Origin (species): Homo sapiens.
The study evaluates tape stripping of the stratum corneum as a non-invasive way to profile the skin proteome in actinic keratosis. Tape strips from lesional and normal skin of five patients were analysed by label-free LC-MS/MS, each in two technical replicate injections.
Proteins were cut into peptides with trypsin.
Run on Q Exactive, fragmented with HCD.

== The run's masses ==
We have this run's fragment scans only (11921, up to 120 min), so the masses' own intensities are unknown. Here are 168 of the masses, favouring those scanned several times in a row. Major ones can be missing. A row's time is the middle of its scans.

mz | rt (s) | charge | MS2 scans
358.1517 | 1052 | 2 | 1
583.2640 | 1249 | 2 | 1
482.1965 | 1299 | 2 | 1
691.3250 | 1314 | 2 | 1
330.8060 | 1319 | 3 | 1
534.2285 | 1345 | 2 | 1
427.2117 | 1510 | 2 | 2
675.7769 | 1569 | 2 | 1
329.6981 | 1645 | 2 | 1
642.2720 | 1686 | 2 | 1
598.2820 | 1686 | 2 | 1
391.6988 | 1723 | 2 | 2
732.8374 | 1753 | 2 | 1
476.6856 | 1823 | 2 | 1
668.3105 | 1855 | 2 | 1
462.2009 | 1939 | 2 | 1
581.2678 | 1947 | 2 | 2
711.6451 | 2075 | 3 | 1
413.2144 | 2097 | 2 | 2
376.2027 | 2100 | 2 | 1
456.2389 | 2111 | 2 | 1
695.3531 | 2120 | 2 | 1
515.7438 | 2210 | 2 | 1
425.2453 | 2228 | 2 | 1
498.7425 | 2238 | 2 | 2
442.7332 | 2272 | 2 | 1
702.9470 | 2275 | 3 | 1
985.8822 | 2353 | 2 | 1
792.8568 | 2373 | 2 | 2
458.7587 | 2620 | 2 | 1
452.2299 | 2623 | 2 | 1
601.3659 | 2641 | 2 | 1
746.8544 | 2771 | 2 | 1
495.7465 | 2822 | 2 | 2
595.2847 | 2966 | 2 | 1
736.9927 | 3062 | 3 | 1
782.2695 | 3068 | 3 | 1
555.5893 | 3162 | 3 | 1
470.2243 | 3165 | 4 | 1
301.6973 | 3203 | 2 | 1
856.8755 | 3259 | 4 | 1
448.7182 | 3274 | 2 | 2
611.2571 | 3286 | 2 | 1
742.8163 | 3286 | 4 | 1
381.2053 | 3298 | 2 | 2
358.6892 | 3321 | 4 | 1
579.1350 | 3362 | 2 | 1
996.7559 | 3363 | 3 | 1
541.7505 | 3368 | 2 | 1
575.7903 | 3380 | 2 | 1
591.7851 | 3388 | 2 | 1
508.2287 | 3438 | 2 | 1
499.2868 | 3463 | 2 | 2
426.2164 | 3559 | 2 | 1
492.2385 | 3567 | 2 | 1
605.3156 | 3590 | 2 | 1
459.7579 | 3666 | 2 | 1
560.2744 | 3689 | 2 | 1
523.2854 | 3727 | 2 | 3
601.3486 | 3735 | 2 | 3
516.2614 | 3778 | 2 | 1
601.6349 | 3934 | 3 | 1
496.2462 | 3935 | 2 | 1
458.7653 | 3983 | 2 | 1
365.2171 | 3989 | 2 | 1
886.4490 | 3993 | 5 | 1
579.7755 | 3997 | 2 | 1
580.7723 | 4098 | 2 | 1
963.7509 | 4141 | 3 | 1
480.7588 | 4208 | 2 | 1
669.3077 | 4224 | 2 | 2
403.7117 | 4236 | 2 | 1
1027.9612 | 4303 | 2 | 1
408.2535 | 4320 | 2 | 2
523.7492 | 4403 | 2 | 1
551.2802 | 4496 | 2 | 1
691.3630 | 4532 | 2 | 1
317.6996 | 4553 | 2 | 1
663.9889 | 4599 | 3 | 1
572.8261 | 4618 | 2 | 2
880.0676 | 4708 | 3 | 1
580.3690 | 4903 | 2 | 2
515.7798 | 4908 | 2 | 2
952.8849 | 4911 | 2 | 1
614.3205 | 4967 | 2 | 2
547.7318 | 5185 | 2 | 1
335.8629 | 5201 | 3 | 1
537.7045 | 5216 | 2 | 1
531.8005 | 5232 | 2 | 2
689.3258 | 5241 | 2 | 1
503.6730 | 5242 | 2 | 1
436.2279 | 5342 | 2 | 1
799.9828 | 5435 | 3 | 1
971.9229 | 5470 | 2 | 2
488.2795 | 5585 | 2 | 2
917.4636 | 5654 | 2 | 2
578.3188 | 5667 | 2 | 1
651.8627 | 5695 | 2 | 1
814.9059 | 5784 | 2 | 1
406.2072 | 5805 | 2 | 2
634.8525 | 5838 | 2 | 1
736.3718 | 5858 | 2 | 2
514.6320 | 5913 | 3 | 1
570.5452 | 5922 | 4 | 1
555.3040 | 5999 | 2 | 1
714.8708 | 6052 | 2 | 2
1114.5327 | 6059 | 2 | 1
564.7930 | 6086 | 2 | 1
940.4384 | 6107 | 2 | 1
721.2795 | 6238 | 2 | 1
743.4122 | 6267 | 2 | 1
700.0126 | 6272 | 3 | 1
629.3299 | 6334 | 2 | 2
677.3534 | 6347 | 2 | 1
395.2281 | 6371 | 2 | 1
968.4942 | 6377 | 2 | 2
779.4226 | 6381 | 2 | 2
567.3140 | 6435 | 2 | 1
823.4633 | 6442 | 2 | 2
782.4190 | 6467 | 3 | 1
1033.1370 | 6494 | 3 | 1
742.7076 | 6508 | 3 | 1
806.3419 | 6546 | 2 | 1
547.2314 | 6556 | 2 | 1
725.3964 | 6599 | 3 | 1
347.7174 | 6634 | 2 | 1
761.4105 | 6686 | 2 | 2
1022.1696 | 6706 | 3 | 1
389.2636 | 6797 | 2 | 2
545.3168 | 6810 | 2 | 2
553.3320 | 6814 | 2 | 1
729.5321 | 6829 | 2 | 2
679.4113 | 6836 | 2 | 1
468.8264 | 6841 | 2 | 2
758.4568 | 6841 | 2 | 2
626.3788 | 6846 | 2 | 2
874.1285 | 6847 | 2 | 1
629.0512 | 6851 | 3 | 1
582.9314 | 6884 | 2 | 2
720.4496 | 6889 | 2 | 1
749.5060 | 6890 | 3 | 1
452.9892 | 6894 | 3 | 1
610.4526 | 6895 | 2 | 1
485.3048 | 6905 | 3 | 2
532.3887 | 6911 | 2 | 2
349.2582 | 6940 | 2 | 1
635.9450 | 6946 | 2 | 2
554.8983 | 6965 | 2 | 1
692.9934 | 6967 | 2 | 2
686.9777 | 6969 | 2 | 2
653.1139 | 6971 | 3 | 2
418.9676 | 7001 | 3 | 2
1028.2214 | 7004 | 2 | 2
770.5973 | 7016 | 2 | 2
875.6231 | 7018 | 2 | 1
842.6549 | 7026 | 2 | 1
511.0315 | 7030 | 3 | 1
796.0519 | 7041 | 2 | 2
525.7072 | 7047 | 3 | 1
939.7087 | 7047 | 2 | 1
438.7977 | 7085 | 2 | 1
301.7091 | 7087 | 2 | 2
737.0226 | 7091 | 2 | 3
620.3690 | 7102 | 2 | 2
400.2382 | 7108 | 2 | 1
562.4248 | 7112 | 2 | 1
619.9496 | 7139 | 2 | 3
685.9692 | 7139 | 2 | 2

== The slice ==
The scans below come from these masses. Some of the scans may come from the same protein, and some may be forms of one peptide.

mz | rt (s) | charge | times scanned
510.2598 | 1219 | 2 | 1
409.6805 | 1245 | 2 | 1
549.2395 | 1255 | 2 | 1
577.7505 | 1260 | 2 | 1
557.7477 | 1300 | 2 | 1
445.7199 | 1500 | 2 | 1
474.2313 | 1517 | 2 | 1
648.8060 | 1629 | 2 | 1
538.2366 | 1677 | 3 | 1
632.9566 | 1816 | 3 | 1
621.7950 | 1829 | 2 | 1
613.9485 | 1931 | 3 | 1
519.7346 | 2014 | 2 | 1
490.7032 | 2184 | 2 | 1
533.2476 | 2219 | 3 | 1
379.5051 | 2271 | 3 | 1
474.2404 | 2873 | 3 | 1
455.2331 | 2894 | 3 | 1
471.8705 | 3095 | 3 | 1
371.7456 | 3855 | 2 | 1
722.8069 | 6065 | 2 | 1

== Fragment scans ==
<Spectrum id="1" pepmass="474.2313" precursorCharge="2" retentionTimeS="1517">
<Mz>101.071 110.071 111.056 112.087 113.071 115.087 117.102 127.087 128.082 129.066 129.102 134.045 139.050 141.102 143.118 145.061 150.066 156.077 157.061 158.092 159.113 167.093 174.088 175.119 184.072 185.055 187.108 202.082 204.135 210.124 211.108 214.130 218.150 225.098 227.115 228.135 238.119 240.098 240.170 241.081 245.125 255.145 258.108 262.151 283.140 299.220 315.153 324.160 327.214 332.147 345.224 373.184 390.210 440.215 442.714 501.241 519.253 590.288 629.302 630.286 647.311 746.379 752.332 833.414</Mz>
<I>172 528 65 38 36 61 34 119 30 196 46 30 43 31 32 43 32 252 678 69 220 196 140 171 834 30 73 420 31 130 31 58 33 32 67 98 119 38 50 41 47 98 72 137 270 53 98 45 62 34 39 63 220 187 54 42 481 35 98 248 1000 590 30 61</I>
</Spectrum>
Call: (+57.02)-GSVQEQSR (good)
Peak annotations: imm. Q 101.07; imm. R-NH3 112.09; y(1)-NH3 158.09; int SV-CO 159.11; a(2) 174.09; y(1) 175.12; b(2)-H2O 184.07; int SV 187.11; b(2) 202.08; int VQ 228.14; int QE-H2O 240.10; y(2)-NH3 245.13; int QE 258.11; y(2) 262.15; b(3)-H2O 283.14; y(5)-H2O++ 315.15; y(5)++ 324.16; y(3)-NH3 373.18; y(3) 390.21; y(4)-H2O 501.24; y(4) 519.25; y(5)-H2O 629.30; y(5)-NH3 630.29; y(5) 647.31; y(6) 746.38; y(7) 833.41

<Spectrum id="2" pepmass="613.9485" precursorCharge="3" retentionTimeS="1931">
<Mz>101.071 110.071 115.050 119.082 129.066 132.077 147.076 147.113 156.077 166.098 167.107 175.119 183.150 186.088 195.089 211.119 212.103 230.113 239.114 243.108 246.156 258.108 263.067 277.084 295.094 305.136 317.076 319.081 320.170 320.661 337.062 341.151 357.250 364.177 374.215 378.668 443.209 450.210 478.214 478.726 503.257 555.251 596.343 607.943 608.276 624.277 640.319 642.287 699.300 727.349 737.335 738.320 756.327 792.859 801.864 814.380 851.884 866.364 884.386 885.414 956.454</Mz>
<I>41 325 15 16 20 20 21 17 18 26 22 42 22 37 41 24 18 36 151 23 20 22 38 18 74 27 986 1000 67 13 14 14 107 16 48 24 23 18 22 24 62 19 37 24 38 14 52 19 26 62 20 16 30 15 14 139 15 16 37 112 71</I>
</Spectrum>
Call: HTQTSSGGQAASSHEQAR (firm)
Peak annotations: imm. Q 101.07; imm. H 110.07; y(1) 175.12; a(2) 211.12; int AAS-H2O 212.10; int AAS 230.11; b(2) 239.11; int GGQ 243.11; y(2) 246.16; y(5)++ 320.66; b(7)-H2O++ 341.15; y(6)++ 364.18; y(3) 374.22; b(8)++ 378.67; y(8)++ 443.21; b(4)-H2O 450.21; b(10)++ 478.21; y(9)++ 478.73; y(4) 503.26; b(5) 555.25; precursor-H2O+++ 607.94; precursor-NH3+++ 608.28; b(6)-H2O 624.28; y(5) 640.32; b(6) 642.29; b(7) 699.30; y(6) 727.35; y(15)++ 737.34; b(8)-H2O 738.32; b(8) 756.33; y(16)-NH3++ 792.86; y(7) 814.38; y(17)++ 851.88; b(9)-H2O 866.36; b(9) 884.39; y(8) 885.41; y(9) 956.45

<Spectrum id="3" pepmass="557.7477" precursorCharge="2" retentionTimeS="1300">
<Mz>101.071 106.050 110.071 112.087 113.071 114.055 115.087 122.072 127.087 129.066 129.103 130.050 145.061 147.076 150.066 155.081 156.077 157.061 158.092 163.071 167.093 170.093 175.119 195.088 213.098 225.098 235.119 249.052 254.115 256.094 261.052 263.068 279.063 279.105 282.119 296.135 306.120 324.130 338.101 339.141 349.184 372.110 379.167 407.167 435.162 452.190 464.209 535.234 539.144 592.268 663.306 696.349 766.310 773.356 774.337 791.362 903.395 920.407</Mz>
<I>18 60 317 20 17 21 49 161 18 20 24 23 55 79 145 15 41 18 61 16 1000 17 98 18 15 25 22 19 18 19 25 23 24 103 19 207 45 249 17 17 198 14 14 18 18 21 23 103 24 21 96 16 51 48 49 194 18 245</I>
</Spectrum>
Call: H(+57.02)EQAQDSSR (tentative); alternatively (+57.02)-HEQAQDSSR (tentative)
The doubt is over which residue is modified.
Peak annotations (first sequence): imm. Q 101.07; imm. H 110.07; imm. R-NH3 112.09; y(1)-NH3 158.09; a(1) 167.09; y(1) 175.12; a(2) 296.14; b(2)-H2O 306.12; b(2) 324.13; y(3) 349.18; b(3)-NH3 435.16; b(3) 452.19; y(4) 464.21; y(5) 592.27; y(6) 663.31; b(6) 766.31; y(7)-H2O 773.36; y(7)-NH3 774.34; y(7) 791.36; y(8) 920.41

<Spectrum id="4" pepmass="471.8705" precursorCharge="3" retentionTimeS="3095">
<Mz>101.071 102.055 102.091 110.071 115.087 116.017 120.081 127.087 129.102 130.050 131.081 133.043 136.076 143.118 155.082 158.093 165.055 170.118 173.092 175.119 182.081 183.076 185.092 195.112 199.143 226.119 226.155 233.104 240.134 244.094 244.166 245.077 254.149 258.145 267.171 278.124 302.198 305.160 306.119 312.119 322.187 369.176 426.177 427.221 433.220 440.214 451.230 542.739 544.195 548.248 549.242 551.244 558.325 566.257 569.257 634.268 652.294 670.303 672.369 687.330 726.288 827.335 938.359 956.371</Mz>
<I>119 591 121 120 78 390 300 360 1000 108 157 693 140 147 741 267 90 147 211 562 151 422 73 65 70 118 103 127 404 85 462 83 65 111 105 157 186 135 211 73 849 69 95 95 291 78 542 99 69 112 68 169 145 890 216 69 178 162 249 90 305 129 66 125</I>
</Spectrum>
Call: EAEKETC(+57.02)DEFR (firm)
Peak annotations: a(1) 102.06; imm. F 120.08; imm. C(cam) 133.04; y(1)-NH3 158.09; a(2) 173.09; y(1) 175.12; b(2)-H2O 183.08; y(3)++ 226.12; int EK-H2O 240.13; int DE 245.08; int EK 258.15; y(2)-NH3 305.16; b(3)-H2O 312.12; y(2) 322.19; y(3)-H2O 433.22; b(4)-H2O 440.21; y(3) 451.23; y(8)++ 542.74; y(4)-H2O 548.25; y(4) 566.26; b(5)-H2O 569.26; y(10)-NH3++ 634.27; b(6)-H2O 670.30; y(5) 726.29; y(6) 827.34; y(7)-H2O 938.36; y(7) 956.37

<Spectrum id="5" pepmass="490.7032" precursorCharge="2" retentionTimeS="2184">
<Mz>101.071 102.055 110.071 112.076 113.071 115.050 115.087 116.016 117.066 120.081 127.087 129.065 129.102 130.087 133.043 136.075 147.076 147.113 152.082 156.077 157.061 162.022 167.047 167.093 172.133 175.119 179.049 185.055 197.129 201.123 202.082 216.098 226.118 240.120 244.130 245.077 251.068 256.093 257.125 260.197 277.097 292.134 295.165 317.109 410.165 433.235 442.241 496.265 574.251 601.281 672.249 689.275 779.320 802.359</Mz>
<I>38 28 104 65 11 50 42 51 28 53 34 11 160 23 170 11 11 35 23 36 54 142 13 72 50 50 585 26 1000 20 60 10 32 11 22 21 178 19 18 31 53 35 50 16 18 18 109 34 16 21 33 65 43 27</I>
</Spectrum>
Call: SNDKEDLC(+57.02) (firm)
Peak annotations: imm. E 102.06; imm. C(cam) 133.04; y(1) 179.05; b(2)-NH3 185.06; b(2) 202.08; y(2) 292.13; b(3) 317.11; b(5) 574.25; b(6)-NH3 672.25; b(6) 689.28; y(6) 779.32; b(7) 802.36

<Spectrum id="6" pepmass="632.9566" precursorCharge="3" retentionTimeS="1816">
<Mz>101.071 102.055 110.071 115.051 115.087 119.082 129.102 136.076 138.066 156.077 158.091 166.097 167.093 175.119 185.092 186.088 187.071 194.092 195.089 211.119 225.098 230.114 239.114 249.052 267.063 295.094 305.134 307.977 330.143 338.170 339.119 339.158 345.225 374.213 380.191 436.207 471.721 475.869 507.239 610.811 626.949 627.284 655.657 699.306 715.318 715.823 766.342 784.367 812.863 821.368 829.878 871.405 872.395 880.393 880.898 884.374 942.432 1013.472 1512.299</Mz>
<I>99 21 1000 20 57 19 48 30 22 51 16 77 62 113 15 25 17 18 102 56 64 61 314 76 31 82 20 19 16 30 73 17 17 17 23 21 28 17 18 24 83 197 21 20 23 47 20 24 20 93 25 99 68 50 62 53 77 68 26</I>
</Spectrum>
Against scan 2, this peptide measures about 57.02 Da heavier. The peaks in common include scan 2's b(2), b(7), b(9), y(1) and y(3). Shifted by that mass, divided by the ion's charge: scan 2's y(6) to 784.37, y(7) to 871.41, y(8) to 942.43, y(8)++ to 471.72, y(9) to 1013.47.
Call: HTQTSSGGQAASSH(+57.02)EQAR (tentative); alternatively HTQTSSGGQAASSHE(+57.02)QAR (speculative)
The doubt is over which residue is modified.
Peak annotations (first sequence): imm. Q 101.07; imm. E 102.06; imm. H 110.07; int GG 115.05; y(1)-NH3 158.09; y(1) 175.12; int GQ 186.09; a(2) 211.12; int TQ 230.11; b(2) 239.11; int SGGQ 330.14; y(3) 374.21; y(7)++ 436.21; y(8)++ 471.72; y(9)++ 507.24; precursor-H2O+++ 626.95; precursor-NH3+++ 627.28; b(7) 699.31; y(14)++ 715.32; y(6) 784.37; y(16)-NH3++ 821.37; y(16)++ 829.88; y(7) 871.41; y(17)++ 880.39; y(17)++ M+1 880.90; b(9) 884.37; y(8) 942.43; y(9) 1013.47

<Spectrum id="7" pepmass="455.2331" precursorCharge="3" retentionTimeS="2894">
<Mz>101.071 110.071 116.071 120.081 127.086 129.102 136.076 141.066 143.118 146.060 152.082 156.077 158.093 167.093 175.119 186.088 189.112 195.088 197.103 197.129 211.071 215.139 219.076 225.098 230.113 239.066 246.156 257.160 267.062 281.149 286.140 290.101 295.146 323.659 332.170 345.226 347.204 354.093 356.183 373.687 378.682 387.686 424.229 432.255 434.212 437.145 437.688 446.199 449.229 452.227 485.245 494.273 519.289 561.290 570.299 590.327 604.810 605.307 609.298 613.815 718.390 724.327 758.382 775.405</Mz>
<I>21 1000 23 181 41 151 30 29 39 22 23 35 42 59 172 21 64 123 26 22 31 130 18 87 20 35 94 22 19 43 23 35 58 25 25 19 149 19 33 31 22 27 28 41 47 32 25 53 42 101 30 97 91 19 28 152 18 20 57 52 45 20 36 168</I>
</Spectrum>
Call: HSGIGHGQASSAVR (firm)
Peak annotations: imm. Q 101.07; imm. H 110.07; y(1)-NH3 158.09; int GH-CO 167.09; y(1) 175.12; int GQ 186.09; int GH 195.09; a(2) 197.10; b(2) 225.10; y(2)-NH3 257.16; b(6)-H2O++ 286.14; b(6)++ 295.15; b(7)++ 323.66; y(3) 345.23; b(8)-H2O++ 378.68; b(8)++ 387.69; a(5) 424.23; y(4) 432.26; b(5)-H2O 434.21; precursor-H2O+++ 449.23; b(5) 452.23; y(10)++ 485.25; y(5) 519.29; y(12)-H2O++ 561.29; y(12)++ 570.30; y(6) 590.33; y(13)-H2O++ 604.81; y(13)-NH3++ 605.31; y(13)++ 613.82; y(7) 718.39; y(8)-NH3 758.38; y(8) 775.41

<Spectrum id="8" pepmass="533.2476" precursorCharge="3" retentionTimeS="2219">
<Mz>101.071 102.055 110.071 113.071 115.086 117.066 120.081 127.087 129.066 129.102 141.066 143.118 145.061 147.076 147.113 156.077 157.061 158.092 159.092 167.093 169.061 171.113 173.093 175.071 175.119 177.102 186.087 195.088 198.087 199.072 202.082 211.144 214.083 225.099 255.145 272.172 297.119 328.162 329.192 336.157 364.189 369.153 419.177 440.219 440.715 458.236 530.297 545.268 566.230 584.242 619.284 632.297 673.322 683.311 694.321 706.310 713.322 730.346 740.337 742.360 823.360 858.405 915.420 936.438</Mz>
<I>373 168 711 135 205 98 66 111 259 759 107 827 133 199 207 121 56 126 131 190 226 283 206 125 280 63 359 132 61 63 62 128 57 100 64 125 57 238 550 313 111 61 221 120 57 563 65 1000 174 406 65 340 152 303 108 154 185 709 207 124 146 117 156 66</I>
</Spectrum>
Call: SSGHSQVGQGQSEGPR (firm)
Peak annotations: imm. Q 101.07; imm. E 102.06; imm. H 110.07; int SG-CO 117.07; int SG 145.06; a(2) 147.08; b(2)-H2O 157.06; y(1)-NH3 158.09; int GH-CO 167.09; b(2) 175.07; y(1) 175.12; int GQ 186.09; int GH 195.09; b(3)-H2O 214.08; int HS 225.10; y(2)-NH3 255.15; y(2) 272.17; y(6)-H2O++ 328.16; y(3) 329.19; b(4) 369.15; y(4)-H2O 440.22; y(4) 458.24; y(5) 545.27; b(6)-H2O 566.23; b(6) 584.24; y(6) 673.32; b(7) 683.31; y(7)-NH3 713.32; y(7) 730.35; b(8) 740.34; y(8) 858.41; y(9) 915.42

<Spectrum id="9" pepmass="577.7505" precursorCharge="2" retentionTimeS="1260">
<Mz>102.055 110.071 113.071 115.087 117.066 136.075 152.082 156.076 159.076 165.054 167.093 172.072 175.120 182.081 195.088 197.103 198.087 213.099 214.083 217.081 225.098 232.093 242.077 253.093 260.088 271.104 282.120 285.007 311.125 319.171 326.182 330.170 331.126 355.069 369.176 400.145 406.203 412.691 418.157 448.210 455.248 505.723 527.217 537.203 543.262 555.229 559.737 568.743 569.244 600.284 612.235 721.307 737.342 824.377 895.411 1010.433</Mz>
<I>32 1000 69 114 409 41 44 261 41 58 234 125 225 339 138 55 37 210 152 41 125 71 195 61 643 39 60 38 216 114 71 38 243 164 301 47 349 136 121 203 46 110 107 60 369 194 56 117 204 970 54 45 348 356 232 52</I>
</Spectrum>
Call: (+57.02)-SDASHGHSGSR (good)
Peak annotations: imm. H 110.07; a(1) 117.07; int AS 159.08; int HG-CO 167.09; y(1) 175.12; int HG 195.09; int SH-CO 197.10; int SH 225.10; a(2) 232.09; b(2)-H2O 242.08; b(2) 260.09; int SHG 282.12; y(3) 319.17; b(3) 331.13; y(7)++ 369.18; b(4)-H2O 400.15; y(4) 406.20; y(8)++ 412.69; b(4) 418.16; y(9)++ 448.21; y(10)++ 505.72; b(5)-H2O 537.20; y(5) 543.26; precursor-H2O++ 568.74; precursor-NH3++ 569.24; y(6) 600.28; b(6) 612.24; y(7) 737.34; y(8) 824.38; y(9) 895.41; y(10) 1010.43

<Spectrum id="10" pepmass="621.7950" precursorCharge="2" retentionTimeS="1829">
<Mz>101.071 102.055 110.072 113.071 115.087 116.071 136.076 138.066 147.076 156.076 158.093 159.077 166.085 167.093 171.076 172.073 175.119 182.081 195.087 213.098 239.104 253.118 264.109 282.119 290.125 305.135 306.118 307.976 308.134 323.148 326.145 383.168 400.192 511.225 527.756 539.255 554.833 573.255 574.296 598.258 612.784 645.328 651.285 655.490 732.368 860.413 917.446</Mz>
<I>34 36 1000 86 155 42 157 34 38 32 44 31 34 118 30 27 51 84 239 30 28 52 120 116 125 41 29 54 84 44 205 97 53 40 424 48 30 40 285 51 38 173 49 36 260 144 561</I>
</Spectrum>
Call: STHGQSAPSTGGR (firm)
Peak annotations: imm. Q 101.07; imm. H 110.07; y(1)-NH3 158.09; int SA 159.08; int HG-CO 167.09; b(2)-H2O 171.08; y(1) 175.12; int HG 195.09; b(3)-H2O 308.13; int HGQ 323.15; b(3) 326.15; b(4) 383.17; b(5) 511.23; y(11)++ 527.76; y(6) 574.30; b(6) 598.26; precursor-H2O++ 612.78; y(7) 645.33; b(7)-H2O 651.29; y(8) 732.37; y(9) 860.41; y(10) 917.45

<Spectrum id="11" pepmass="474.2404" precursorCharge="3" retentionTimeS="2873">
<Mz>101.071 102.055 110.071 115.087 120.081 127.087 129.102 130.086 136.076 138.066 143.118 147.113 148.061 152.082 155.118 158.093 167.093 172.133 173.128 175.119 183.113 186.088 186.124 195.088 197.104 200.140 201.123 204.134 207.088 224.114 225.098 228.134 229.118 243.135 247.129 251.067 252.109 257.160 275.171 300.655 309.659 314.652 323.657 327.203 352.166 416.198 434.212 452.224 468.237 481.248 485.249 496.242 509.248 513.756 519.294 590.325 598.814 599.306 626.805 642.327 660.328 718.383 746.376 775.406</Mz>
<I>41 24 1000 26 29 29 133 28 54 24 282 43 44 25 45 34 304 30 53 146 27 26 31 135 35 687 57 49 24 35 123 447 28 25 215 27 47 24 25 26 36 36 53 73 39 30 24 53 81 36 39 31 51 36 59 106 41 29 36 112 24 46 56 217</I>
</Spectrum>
Against scan 7, this peptide measures about 57.02 Da heavier. The peaks in common include that scan's b(2), b(5), y(1), y(5), y(6), y(7) and y(8). Shifted by that mass, divided by the ion's charge: that scan's b(6)++ to 323.66, b(7)++ to 352.17, b(8)++ to 416.20, y(10)++ to 513.76, y(12)++ to 598.81.
Call: HSGIGH(+57.02)GQASSAVR (fair)
Peak annotations: imm. Q 101.07; imm. H 110.07; y(1)-NH3 158.09; y(1) 175.12; int GQ 186.09; a(2) 197.10; b(2)-H2O 207.09; int GH(+57.02)-CO 224.11; b(2) 225.10; int GIG 228.13; int GH(+57.02) 252.11; y(2)-NH3 257.16; b(6)-H2O++ 314.65; b(6)++ 323.66; b(7)++ 352.17; b(8)++ 416.20; b(5)-H2O 434.21; b(5) 452.22; precursor-H2O+++ 468.24; y(9)++ 485.25; y(10)++ 513.76; y(5) 519.29; y(6) 590.33; y(12)++ 598.81; y(13)++ 642.33; y(7) 718.38; y(8) 775.41

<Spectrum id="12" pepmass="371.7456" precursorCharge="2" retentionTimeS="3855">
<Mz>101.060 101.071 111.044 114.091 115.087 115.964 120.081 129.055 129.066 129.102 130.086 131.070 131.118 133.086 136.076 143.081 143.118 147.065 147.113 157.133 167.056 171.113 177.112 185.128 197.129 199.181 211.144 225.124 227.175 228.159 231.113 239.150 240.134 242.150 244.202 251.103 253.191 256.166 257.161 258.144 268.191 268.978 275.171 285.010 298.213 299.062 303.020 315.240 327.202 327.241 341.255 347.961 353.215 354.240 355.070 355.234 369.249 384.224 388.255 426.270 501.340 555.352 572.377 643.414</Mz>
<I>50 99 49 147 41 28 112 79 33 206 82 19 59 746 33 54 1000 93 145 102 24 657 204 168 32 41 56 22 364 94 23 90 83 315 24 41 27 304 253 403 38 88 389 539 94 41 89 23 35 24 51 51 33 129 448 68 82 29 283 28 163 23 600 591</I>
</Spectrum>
Call: VAALIQK (firm)
Peak annotations: imm. Q 101.07; int AA-CO 115.09; y(1)-H2O 129.10; y(1)-NH3 130.09; int AA 143.08; a(2) 143.12; y(1) 147.11; int AL-CO 157.13; b(2) 171.11; int AL 185.13; int LI-CO 199.18; int LI 227.18; b(3) 242.15; int AAL 256.17; y(2)-H2O 257.16; y(2)-NH3 258.14; y(2) 275.17; int ALI 298.21; a(4) 327.24; b(4) 355.23; int AALI 369.25; y(3) 388.26; int ALIQ 426.27; y(4) 501.34; y(5)-NH3 555.35; y(5) 572.38; y(6) 643.41

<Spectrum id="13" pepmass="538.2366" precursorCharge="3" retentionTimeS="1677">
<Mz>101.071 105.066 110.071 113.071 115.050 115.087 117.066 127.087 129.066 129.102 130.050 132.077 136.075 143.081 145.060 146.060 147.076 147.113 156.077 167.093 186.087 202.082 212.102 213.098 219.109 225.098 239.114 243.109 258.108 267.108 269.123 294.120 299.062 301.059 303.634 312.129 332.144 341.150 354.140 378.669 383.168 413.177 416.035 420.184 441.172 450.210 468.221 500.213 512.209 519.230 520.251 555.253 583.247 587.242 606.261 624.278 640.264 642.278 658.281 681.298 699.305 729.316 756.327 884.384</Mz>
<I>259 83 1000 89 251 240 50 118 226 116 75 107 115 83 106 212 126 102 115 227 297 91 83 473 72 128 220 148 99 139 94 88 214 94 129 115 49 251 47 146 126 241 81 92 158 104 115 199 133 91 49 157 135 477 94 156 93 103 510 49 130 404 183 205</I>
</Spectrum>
Compared with scan 2, the neutral mass is about 227.14 Da lighter. The peaks in common include that scan's b(2), b(5), b(6), b(7), b(8), b(8)++ and b(9). Shifted by that mass: that scan's y(3) to 147.08 (y(1) here), y(5) to 413.18 (y(3) here), y(6) to 500.21 (y(4) here), y(7) to 587.24 (y(5) here), y(8) to 658.28 (y(6) here).
Call: HTQTSSGGQAASSHEQ (firm)
Peak annotations: imm. Q 101.07; imm. H 110.07; int GG 115.05; int AA-CO 115.09; int SG-CO 117.07; y(1)-H2O 129.07; y(1)-NH3 130.05; int AA 143.08; int SG 145.06; y(1) 147.08; int GQ 186.09; int SGG 202.08; int SH 225.10; b(2) 239.11; int GGQ 243.11; y(2)-H2O 258.11; int HE 267.11; b(5)-H2O++ 269.12; int SSH-H2O 294.12; int SSH 312.13; b(7)-H2O++ 341.15; int SHE 354.14; b(8)++ 378.67; int ASSH 383.17; y(3) 413.18; y(8)-H2O++ 420.18; int SSHE 441.17; b(4)-H2O 450.21; b(4) 468.22; y(4) 500.21; b(5) 555.25; y(5) 587.24; b(6)-H2O 624.28; y(6)-H2O 640.26; b(6) 642.28; y(6) 658.28; b(7)-H2O 681.30; b(7) 699.31; y(7) 729.32; b(8) 756.33; b(9) 884.38

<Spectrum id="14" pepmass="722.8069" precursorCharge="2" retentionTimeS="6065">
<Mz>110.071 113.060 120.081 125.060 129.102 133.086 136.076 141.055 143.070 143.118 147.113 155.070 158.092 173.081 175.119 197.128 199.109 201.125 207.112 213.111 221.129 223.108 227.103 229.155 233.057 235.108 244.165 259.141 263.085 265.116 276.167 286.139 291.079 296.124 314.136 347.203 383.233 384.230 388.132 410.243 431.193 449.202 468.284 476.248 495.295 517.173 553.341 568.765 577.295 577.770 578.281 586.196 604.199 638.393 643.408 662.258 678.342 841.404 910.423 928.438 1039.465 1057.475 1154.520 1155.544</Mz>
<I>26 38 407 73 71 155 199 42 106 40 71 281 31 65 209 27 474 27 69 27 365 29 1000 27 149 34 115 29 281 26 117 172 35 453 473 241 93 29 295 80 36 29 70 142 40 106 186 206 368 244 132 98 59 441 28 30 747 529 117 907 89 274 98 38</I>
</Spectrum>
Call: C(+39.99)FPESYTTEATR (fair)
Peak annotations: imm. F 120.08; imm. Y 136.08; y(1)-NH3 158.09; y(1) 175.12; int PE-CO 199.11; int PE 227.10; y(2)-NH3 259.14; a(2) 263.09; int YT 265.12; y(2) 276.17; b(2) 291.08; int PES-H2O 296.12; int PES 314.14; y(3) 347.20; b(3) 388.13; y(4) 476.25; b(4) 517.17; y(10)-H2O++ 568.77; y(5) 577.30; y(10)++ 577.77; b(5)-H2O 586.20; b(5) 604.20; y(6) 678.34; y(7) 841.40; y(8)-H2O 910.42; y(8) 928.44; y(9)-H2O 1039.47; y(9) 1057.48; y(10) 1154.52

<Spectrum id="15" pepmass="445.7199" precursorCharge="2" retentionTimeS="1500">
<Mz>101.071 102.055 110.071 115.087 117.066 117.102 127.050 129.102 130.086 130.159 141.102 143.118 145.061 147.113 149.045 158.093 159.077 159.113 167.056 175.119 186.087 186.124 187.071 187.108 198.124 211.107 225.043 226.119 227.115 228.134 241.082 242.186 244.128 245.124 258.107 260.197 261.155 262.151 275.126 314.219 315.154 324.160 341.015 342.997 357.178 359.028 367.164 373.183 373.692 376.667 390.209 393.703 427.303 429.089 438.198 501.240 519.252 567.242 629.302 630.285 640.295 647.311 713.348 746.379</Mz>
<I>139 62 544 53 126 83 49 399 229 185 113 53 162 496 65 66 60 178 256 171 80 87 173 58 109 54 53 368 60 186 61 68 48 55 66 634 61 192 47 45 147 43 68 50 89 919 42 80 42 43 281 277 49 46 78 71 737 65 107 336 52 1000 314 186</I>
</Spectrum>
Compared with scan 1, this peptide measures about 57.02 Da lighter. Recurring here: scan 1's y(1), y(2), y(3), y(4), y(5), y(5)++ and y(6). Moved by the same mass: that scan's b(2) to 145.06.
Call: GSVQEQSR (firm)
Peak annotations: imm. Q 101.07; imm. E 102.06; a(2) 117.07; b(2)-H2O 127.05; b(2) 145.06; y(1)-NH3 158.09; y(1) 175.12; b(3)-H2O 226.12; b(3) 244.13; y(2)-NH3 245.12; y(2) 262.15; y(5)-H2O++ 315.15; y(5)++ 324.16; int VQE 357.18; y(3)-NH3 373.18; y(6)++ 373.69; y(3) 390.21; y(4)-H2O 501.24; y(4) 519.25; y(5)-H2O 629.30; y(5)-NH3 630.29; y(5) 647.31; y(6) 746.38

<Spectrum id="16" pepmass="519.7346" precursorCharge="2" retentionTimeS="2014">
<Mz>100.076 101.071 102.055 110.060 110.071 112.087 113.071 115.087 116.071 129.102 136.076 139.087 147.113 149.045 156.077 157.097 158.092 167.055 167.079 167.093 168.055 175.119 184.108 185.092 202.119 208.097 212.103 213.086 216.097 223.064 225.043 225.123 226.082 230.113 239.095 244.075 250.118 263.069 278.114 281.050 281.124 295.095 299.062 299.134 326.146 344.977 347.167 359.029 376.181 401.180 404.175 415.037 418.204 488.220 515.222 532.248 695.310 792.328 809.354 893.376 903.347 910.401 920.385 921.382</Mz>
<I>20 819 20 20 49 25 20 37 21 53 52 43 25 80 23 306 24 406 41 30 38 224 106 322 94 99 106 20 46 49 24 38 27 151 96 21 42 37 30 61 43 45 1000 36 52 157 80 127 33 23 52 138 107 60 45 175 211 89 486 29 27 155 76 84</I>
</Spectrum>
Call: (+57.02)-ATNYNAGDR (good)
Peak annotations: a(1) 101.07; imm. R-NH3 112.09; imm. Y 136.08; y(1)-NH3 158.09; y(1) 175.12; a(2) 202.12; b(2)-H2O 212.10; int TN 216.10; b(2) 230.11; int NY-CO 250.12; int NY 278.11; b(3)-H2O 326.15; y(3) 347.17; y(4)-NH3 401.18; y(4) 418.20; y(5)-NH3 515.22; y(5) 532.25; y(6) 695.31; y(7)-NH3 792.33; y(7) 809.35; y(8)-NH3 893.38; y(8) 910.40

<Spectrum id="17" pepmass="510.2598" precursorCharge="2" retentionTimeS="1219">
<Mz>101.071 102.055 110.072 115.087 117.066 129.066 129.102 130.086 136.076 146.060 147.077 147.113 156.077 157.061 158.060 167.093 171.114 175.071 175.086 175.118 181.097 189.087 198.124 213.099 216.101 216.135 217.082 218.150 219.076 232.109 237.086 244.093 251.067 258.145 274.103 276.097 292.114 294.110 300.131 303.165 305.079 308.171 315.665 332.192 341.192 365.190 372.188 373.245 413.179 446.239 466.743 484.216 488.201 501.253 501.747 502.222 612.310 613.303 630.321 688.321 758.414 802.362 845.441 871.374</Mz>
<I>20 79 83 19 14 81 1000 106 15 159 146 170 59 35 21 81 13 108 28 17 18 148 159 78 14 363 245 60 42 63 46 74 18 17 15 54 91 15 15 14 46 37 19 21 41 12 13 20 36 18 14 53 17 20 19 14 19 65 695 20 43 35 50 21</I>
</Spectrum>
Call: SSSKPSNNAK (firm)
Peak annotations: y(1)-H2O 129.10; y(1)-NH3 130.09; a(2) 147.08; y(1) 147.11; b(2)-H2O 157.06; b(2) 175.07; y(2) 218.15; b(3)-H2O 244.09; int NNA 300.13; int SSK 303.17; y(6)++ 315.67; y(3) 332.19; b(4)-H2O 372.19; int PSNN 413.18; y(4) 446.24; y(9)++ 466.74; int PSNNA 484.22; precursor-H2O++ 501.25; precursor-NH3++ 501.75; y(6)-H2O 612.31; y(6)-NH3 613.30; y(6) 630.32; b(7) 688.32; y(7) 758.41; b(8) 802.36; y(8) 845.44

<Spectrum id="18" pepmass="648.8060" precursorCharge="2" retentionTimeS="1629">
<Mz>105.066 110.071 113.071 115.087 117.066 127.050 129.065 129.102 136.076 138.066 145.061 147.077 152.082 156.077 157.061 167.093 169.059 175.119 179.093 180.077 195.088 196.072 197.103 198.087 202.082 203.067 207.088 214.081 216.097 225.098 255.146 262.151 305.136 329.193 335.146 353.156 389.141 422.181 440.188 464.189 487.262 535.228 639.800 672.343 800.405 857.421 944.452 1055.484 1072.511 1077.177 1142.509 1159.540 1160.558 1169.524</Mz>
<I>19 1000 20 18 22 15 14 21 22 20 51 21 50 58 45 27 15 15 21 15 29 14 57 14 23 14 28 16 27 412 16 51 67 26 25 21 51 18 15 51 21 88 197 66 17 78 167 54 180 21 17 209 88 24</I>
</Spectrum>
Call: HSQSGQGQSAGPR (firm)
Peak annotations: imm. H 110.07; int SG-CO 117.07; int SG-H2O 127.05; int AG 129.07; int SG 145.06; y(1) 175.12; a(2) 197.10; int SQ-H2O 198.09; b(2)-H2O 207.09; int SQ 216.10; b(2) 225.10; y(2)-NH3 255.15; y(3) 329.19; b(3)-H2O 335.15; b(3) 353.16; b(4)-H2O 422.18; b(4) 440.19; y(5) 487.26; precursor-H2O++ 639.80; y(7) 672.34; y(8) 800.41; y(9) 857.42; y(10) 944.45; y(11)-NH3 1055.48; y(11) 1072.51; y(12)-NH3 1142.51; y(12) 1159.54

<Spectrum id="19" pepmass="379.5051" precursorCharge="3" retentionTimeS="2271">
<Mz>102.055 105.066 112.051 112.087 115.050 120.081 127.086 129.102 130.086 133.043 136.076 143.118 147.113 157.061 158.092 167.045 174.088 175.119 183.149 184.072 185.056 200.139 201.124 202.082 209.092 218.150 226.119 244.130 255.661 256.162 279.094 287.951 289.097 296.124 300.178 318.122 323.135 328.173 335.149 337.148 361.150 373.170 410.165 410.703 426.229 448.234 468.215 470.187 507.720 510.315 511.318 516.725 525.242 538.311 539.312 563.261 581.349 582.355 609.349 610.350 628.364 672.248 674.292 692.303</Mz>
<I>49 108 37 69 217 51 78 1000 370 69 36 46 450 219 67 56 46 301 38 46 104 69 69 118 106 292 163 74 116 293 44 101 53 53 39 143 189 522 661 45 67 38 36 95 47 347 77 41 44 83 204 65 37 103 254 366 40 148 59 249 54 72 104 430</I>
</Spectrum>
Relative to scan 5, this peptide measures about 156.10 Da heavier. Recurring here: that scan's b(2). Moved by the same mass: that scan's y(1) to 335.15 (y(2) here), y(2) to 448.23 (y(3) here).
Call: SNDKEDLC(+57.02)R (firm)
Peak annotations: imm. E 102.06; imm. R-NH3 112.09; imm. C(cam) 133.04; y(1)-NH3 158.09; a(2) 174.09; y(1) 175.12; b(2)-H2O 184.07; b(2)-NH3 185.06; b(2) 202.08; y(2)-NH3 318.12; y(2) 335.15; int DKE 373.17; y(6)++ 410.70; y(3) 448.23; y(7)++ 468.22; y(8)-NH3++ 516.73; y(8)++ 525.24; y(4) 563.26; b(6)-NH3 672.25; y(5)-H2O 674.29; y(5) 692.30

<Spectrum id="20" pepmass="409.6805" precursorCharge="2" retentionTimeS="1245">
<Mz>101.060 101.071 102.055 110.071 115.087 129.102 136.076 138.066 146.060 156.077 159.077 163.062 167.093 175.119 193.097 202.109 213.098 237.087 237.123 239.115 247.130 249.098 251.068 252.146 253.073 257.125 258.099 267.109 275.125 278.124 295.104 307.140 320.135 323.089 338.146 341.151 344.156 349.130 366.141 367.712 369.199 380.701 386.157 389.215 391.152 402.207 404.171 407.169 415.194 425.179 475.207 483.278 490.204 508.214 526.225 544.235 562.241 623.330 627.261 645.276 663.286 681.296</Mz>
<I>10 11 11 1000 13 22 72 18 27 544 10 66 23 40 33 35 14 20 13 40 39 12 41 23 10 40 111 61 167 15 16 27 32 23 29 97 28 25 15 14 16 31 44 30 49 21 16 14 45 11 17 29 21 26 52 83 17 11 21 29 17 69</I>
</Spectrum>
Call: HHEASTH (firm)
Peak annotations: imm. E 102.06; imm. H 110.07; y(1)-H2O 138.07; y(1) 156.08; int AS 159.08; y(2)-H2O 239.12; a(2) 247.13; int HE-H2O 249.10; y(2) 257.13; int HE 267.11; b(2) 275.13; int HEA-H2O 320.14; int HEA 338.15; y(6)++ 341.15; y(3) 344.16; b(3)-H2O 386.16; b(3) 404.17; y(4) 415.19; int HEAS 425.18; b(4) 475.21; y(5)-H2O 526.23; y(5) 544.24; b(5) 562.24; b(6)-H2O 645.28; b(6) 663.29; y(6) 681.30

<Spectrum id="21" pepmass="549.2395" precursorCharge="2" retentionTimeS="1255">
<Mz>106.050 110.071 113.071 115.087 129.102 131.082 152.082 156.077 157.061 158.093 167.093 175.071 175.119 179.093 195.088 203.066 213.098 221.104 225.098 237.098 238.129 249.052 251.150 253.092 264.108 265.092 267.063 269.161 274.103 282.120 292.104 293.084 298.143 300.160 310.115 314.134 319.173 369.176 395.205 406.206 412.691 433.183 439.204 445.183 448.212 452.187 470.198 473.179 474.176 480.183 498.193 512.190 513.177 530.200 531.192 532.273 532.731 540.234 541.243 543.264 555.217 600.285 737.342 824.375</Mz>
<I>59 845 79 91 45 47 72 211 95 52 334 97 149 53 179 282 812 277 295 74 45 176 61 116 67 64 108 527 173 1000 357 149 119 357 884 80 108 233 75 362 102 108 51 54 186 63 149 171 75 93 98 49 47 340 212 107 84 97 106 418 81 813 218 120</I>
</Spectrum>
Compared with scan 9, this peptide measures about 57.02 Da lighter. Recurring here: scan 9's y(4), y(5), y(6), y(7), y(7)++, y(8), y(8)++ and y(9)++. Moved by the same mass: that scan's b(2) to 203.07, b(3) to 274.10, b(6) to 555.22.
Call: SDASHGHSGSR (firm)
Peak annotations: imm. H 110.07; y(1)-NH3 158.09; a(2) 175.07; y(1) 175.12; b(2) 203.07; int SHG-H2O 264.11; b(3) 274.10; int SHG 282.12; y(3) 319.17; y(7)++ 369.18; y(4) 406.21; y(8)++ 412.69; y(9)-H2O++ 439.20; y(9)++ 448.21; a(5) 470.20; b(5)-H2O 480.18; b(5) 498.19; precursor-H2O++ 540.23; y(5) 543.26; b(6) 555.22; y(6) 600.29; y(7) 737.34; y(8) 824.38

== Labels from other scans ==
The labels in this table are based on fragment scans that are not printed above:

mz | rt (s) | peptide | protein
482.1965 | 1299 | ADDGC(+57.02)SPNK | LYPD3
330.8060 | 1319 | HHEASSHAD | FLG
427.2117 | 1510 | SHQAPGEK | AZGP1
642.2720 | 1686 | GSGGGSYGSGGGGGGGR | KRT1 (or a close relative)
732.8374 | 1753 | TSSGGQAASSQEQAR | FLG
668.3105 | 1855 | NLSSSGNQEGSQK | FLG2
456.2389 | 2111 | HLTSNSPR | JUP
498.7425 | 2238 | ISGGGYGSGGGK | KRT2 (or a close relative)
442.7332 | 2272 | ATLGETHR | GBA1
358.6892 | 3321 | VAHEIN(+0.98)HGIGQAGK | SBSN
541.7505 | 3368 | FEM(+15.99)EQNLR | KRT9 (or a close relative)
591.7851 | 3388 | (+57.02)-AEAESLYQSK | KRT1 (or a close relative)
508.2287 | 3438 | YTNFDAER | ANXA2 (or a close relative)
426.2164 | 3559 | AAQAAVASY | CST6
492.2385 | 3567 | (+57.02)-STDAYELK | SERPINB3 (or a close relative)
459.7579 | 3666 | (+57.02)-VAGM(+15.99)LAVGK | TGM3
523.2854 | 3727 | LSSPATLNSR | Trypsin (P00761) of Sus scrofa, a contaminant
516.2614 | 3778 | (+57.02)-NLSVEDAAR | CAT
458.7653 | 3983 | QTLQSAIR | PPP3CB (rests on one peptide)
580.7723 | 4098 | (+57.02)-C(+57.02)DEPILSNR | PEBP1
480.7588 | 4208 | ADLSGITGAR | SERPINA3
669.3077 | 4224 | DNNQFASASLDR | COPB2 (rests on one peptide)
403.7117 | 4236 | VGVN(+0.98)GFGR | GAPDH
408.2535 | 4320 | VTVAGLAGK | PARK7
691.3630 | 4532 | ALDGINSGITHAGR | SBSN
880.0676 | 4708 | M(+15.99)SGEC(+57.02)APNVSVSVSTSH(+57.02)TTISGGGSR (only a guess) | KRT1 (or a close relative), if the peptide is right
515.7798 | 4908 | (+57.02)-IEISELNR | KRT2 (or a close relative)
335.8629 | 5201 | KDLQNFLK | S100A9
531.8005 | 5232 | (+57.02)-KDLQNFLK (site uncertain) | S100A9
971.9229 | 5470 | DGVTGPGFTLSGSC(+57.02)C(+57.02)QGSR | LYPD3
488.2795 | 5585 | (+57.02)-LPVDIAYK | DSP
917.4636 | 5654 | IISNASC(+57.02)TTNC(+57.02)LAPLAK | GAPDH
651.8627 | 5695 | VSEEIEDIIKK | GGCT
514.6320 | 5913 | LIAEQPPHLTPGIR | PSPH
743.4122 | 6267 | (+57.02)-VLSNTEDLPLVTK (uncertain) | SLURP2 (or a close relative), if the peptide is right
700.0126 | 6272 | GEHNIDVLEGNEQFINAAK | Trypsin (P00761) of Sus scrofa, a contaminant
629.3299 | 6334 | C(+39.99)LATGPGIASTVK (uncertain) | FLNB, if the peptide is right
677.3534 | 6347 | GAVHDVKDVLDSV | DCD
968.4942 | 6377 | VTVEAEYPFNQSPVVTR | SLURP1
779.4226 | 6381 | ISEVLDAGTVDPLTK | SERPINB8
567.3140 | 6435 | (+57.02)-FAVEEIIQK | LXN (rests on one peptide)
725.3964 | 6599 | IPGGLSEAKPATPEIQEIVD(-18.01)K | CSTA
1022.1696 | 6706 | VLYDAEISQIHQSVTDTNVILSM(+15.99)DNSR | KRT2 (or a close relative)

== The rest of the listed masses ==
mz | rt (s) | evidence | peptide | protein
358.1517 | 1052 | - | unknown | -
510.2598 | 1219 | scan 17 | SSSKPSNNAK | SPINK5
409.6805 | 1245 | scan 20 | HHEASTH | FLG
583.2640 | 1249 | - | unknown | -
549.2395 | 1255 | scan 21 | SDASHGHSGSR | FLG
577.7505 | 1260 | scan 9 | (+57.02)-SDASHGHSGSR | FLG
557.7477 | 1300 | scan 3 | H(+57.02)EQAQDSSR (site uncertain) | FLG
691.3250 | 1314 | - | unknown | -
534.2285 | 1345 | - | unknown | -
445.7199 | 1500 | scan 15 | GSVQEQSR | FLG
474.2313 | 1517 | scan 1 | (+57.02)-GSVQEQSR | FLG
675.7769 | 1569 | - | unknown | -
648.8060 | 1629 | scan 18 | HSQSGQGQSAGPR | FLG
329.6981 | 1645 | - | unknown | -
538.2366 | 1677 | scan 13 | HTQTSSGGQAASSHEQ | FLG
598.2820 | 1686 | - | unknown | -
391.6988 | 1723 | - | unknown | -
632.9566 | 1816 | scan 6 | HTQTSSGGQAASSH(+57.02)EQAR (uncertain) | FLG, if the peptide is right
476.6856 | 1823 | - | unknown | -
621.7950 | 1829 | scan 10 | STHGQSAPSTGGR | FLG
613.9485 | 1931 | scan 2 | HTQTSSGGQAASSHEQAR | FLG
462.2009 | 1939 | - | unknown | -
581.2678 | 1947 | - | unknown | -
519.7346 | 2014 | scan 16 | (+57.02)-ATNYNAGDR | LYZ
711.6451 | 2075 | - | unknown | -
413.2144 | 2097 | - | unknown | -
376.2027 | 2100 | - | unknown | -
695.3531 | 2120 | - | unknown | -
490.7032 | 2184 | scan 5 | SNDKEDLC(+57.02) | SPINK5
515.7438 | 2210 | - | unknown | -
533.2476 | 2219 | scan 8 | SSGHSQVGQGQSEGPR | FLG
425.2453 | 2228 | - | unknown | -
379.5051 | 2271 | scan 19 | SNDKEDLC(+57.02)R | SPINK5
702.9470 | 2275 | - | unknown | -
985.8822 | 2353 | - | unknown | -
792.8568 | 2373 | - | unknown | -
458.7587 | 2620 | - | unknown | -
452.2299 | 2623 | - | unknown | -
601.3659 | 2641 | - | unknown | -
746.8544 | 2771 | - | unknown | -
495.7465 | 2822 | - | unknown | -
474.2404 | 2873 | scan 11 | HSGIGH(+57.02)GQASSAVR (uncertain) | FLG, if the peptide is right
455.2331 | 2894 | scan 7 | HSGIGHGQASSAVR | FLG
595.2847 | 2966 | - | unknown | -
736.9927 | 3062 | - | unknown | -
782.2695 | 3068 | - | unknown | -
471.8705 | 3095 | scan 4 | EAEKETC(+57.02)DEFR | SPINK5
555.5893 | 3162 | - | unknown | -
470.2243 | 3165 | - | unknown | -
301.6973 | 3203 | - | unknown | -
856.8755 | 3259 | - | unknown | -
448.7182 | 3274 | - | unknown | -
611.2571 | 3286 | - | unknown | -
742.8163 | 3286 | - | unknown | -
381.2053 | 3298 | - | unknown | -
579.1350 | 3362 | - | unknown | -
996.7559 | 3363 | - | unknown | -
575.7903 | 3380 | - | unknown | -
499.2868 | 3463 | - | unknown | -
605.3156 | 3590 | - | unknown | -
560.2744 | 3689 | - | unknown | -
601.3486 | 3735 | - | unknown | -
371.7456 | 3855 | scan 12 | VAALIQK | BLMH (or a close relative)
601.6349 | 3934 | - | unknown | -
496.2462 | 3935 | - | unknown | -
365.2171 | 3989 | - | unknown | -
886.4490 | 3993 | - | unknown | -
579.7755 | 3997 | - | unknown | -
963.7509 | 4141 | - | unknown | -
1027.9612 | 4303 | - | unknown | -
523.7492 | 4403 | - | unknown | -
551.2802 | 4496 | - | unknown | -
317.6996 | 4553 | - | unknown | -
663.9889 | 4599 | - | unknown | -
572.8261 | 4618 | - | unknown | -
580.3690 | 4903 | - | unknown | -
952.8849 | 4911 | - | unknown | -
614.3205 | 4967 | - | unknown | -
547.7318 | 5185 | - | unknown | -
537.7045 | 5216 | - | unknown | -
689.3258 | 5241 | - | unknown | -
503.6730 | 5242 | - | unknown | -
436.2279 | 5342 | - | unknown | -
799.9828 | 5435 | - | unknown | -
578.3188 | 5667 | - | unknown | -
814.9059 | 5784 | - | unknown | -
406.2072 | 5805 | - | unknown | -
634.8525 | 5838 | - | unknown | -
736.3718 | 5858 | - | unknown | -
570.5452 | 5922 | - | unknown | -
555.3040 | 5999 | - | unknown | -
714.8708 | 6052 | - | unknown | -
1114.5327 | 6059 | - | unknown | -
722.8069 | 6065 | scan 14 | C(+39.99)FPESYTTEATR (uncertain) | BLMH, if the peptide is right
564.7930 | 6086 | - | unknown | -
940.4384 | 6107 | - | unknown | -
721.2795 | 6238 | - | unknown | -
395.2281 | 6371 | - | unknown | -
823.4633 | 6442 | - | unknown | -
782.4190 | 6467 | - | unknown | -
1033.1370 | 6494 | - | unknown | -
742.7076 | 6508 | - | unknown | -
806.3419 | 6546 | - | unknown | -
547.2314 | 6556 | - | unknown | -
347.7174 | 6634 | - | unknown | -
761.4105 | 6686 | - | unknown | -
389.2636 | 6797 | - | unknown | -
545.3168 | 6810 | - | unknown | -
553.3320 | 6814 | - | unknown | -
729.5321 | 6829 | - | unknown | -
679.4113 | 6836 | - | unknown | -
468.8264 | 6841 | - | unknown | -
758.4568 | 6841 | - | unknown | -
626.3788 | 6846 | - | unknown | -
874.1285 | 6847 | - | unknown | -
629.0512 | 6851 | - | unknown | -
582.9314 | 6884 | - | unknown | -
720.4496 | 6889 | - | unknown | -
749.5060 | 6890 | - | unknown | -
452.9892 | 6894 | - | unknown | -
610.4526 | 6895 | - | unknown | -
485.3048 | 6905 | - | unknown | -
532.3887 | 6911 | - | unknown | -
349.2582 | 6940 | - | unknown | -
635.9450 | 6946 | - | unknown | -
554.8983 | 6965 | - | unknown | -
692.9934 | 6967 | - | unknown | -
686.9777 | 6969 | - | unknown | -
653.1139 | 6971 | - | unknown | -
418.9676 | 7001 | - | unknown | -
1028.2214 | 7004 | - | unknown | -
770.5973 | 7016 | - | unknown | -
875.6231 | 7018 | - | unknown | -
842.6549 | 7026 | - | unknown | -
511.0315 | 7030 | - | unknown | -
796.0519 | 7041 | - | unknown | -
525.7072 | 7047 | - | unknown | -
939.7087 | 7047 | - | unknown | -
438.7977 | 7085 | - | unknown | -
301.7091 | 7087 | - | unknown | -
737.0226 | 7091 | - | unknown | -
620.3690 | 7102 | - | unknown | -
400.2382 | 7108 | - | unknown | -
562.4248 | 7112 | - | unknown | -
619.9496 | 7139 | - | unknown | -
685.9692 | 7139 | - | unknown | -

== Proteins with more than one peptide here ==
- Scans 1, 2, 3, 7, 8, 9, 10, 13, 15, 18, 20 and 21: 10 peptides of Filaggrin (FLG, P20930). These scans cover residues 2019-2032, 2102-2114, 2501-2511, 2543-2558, 2630-2647, 2767-2775, 2858-2864, 3241-3248 and 3518-3530 of its 4061 residues. Scans 6 and 11 may belong here too.
- Scans 4, 5, 17 and 19: 4 peptides of Serine protease inhibitor Kazal-type 5 (SPINK5, Q9NQ38). These scans cover residues 626-636, 842-850 and 904-913 of its 1064 residues.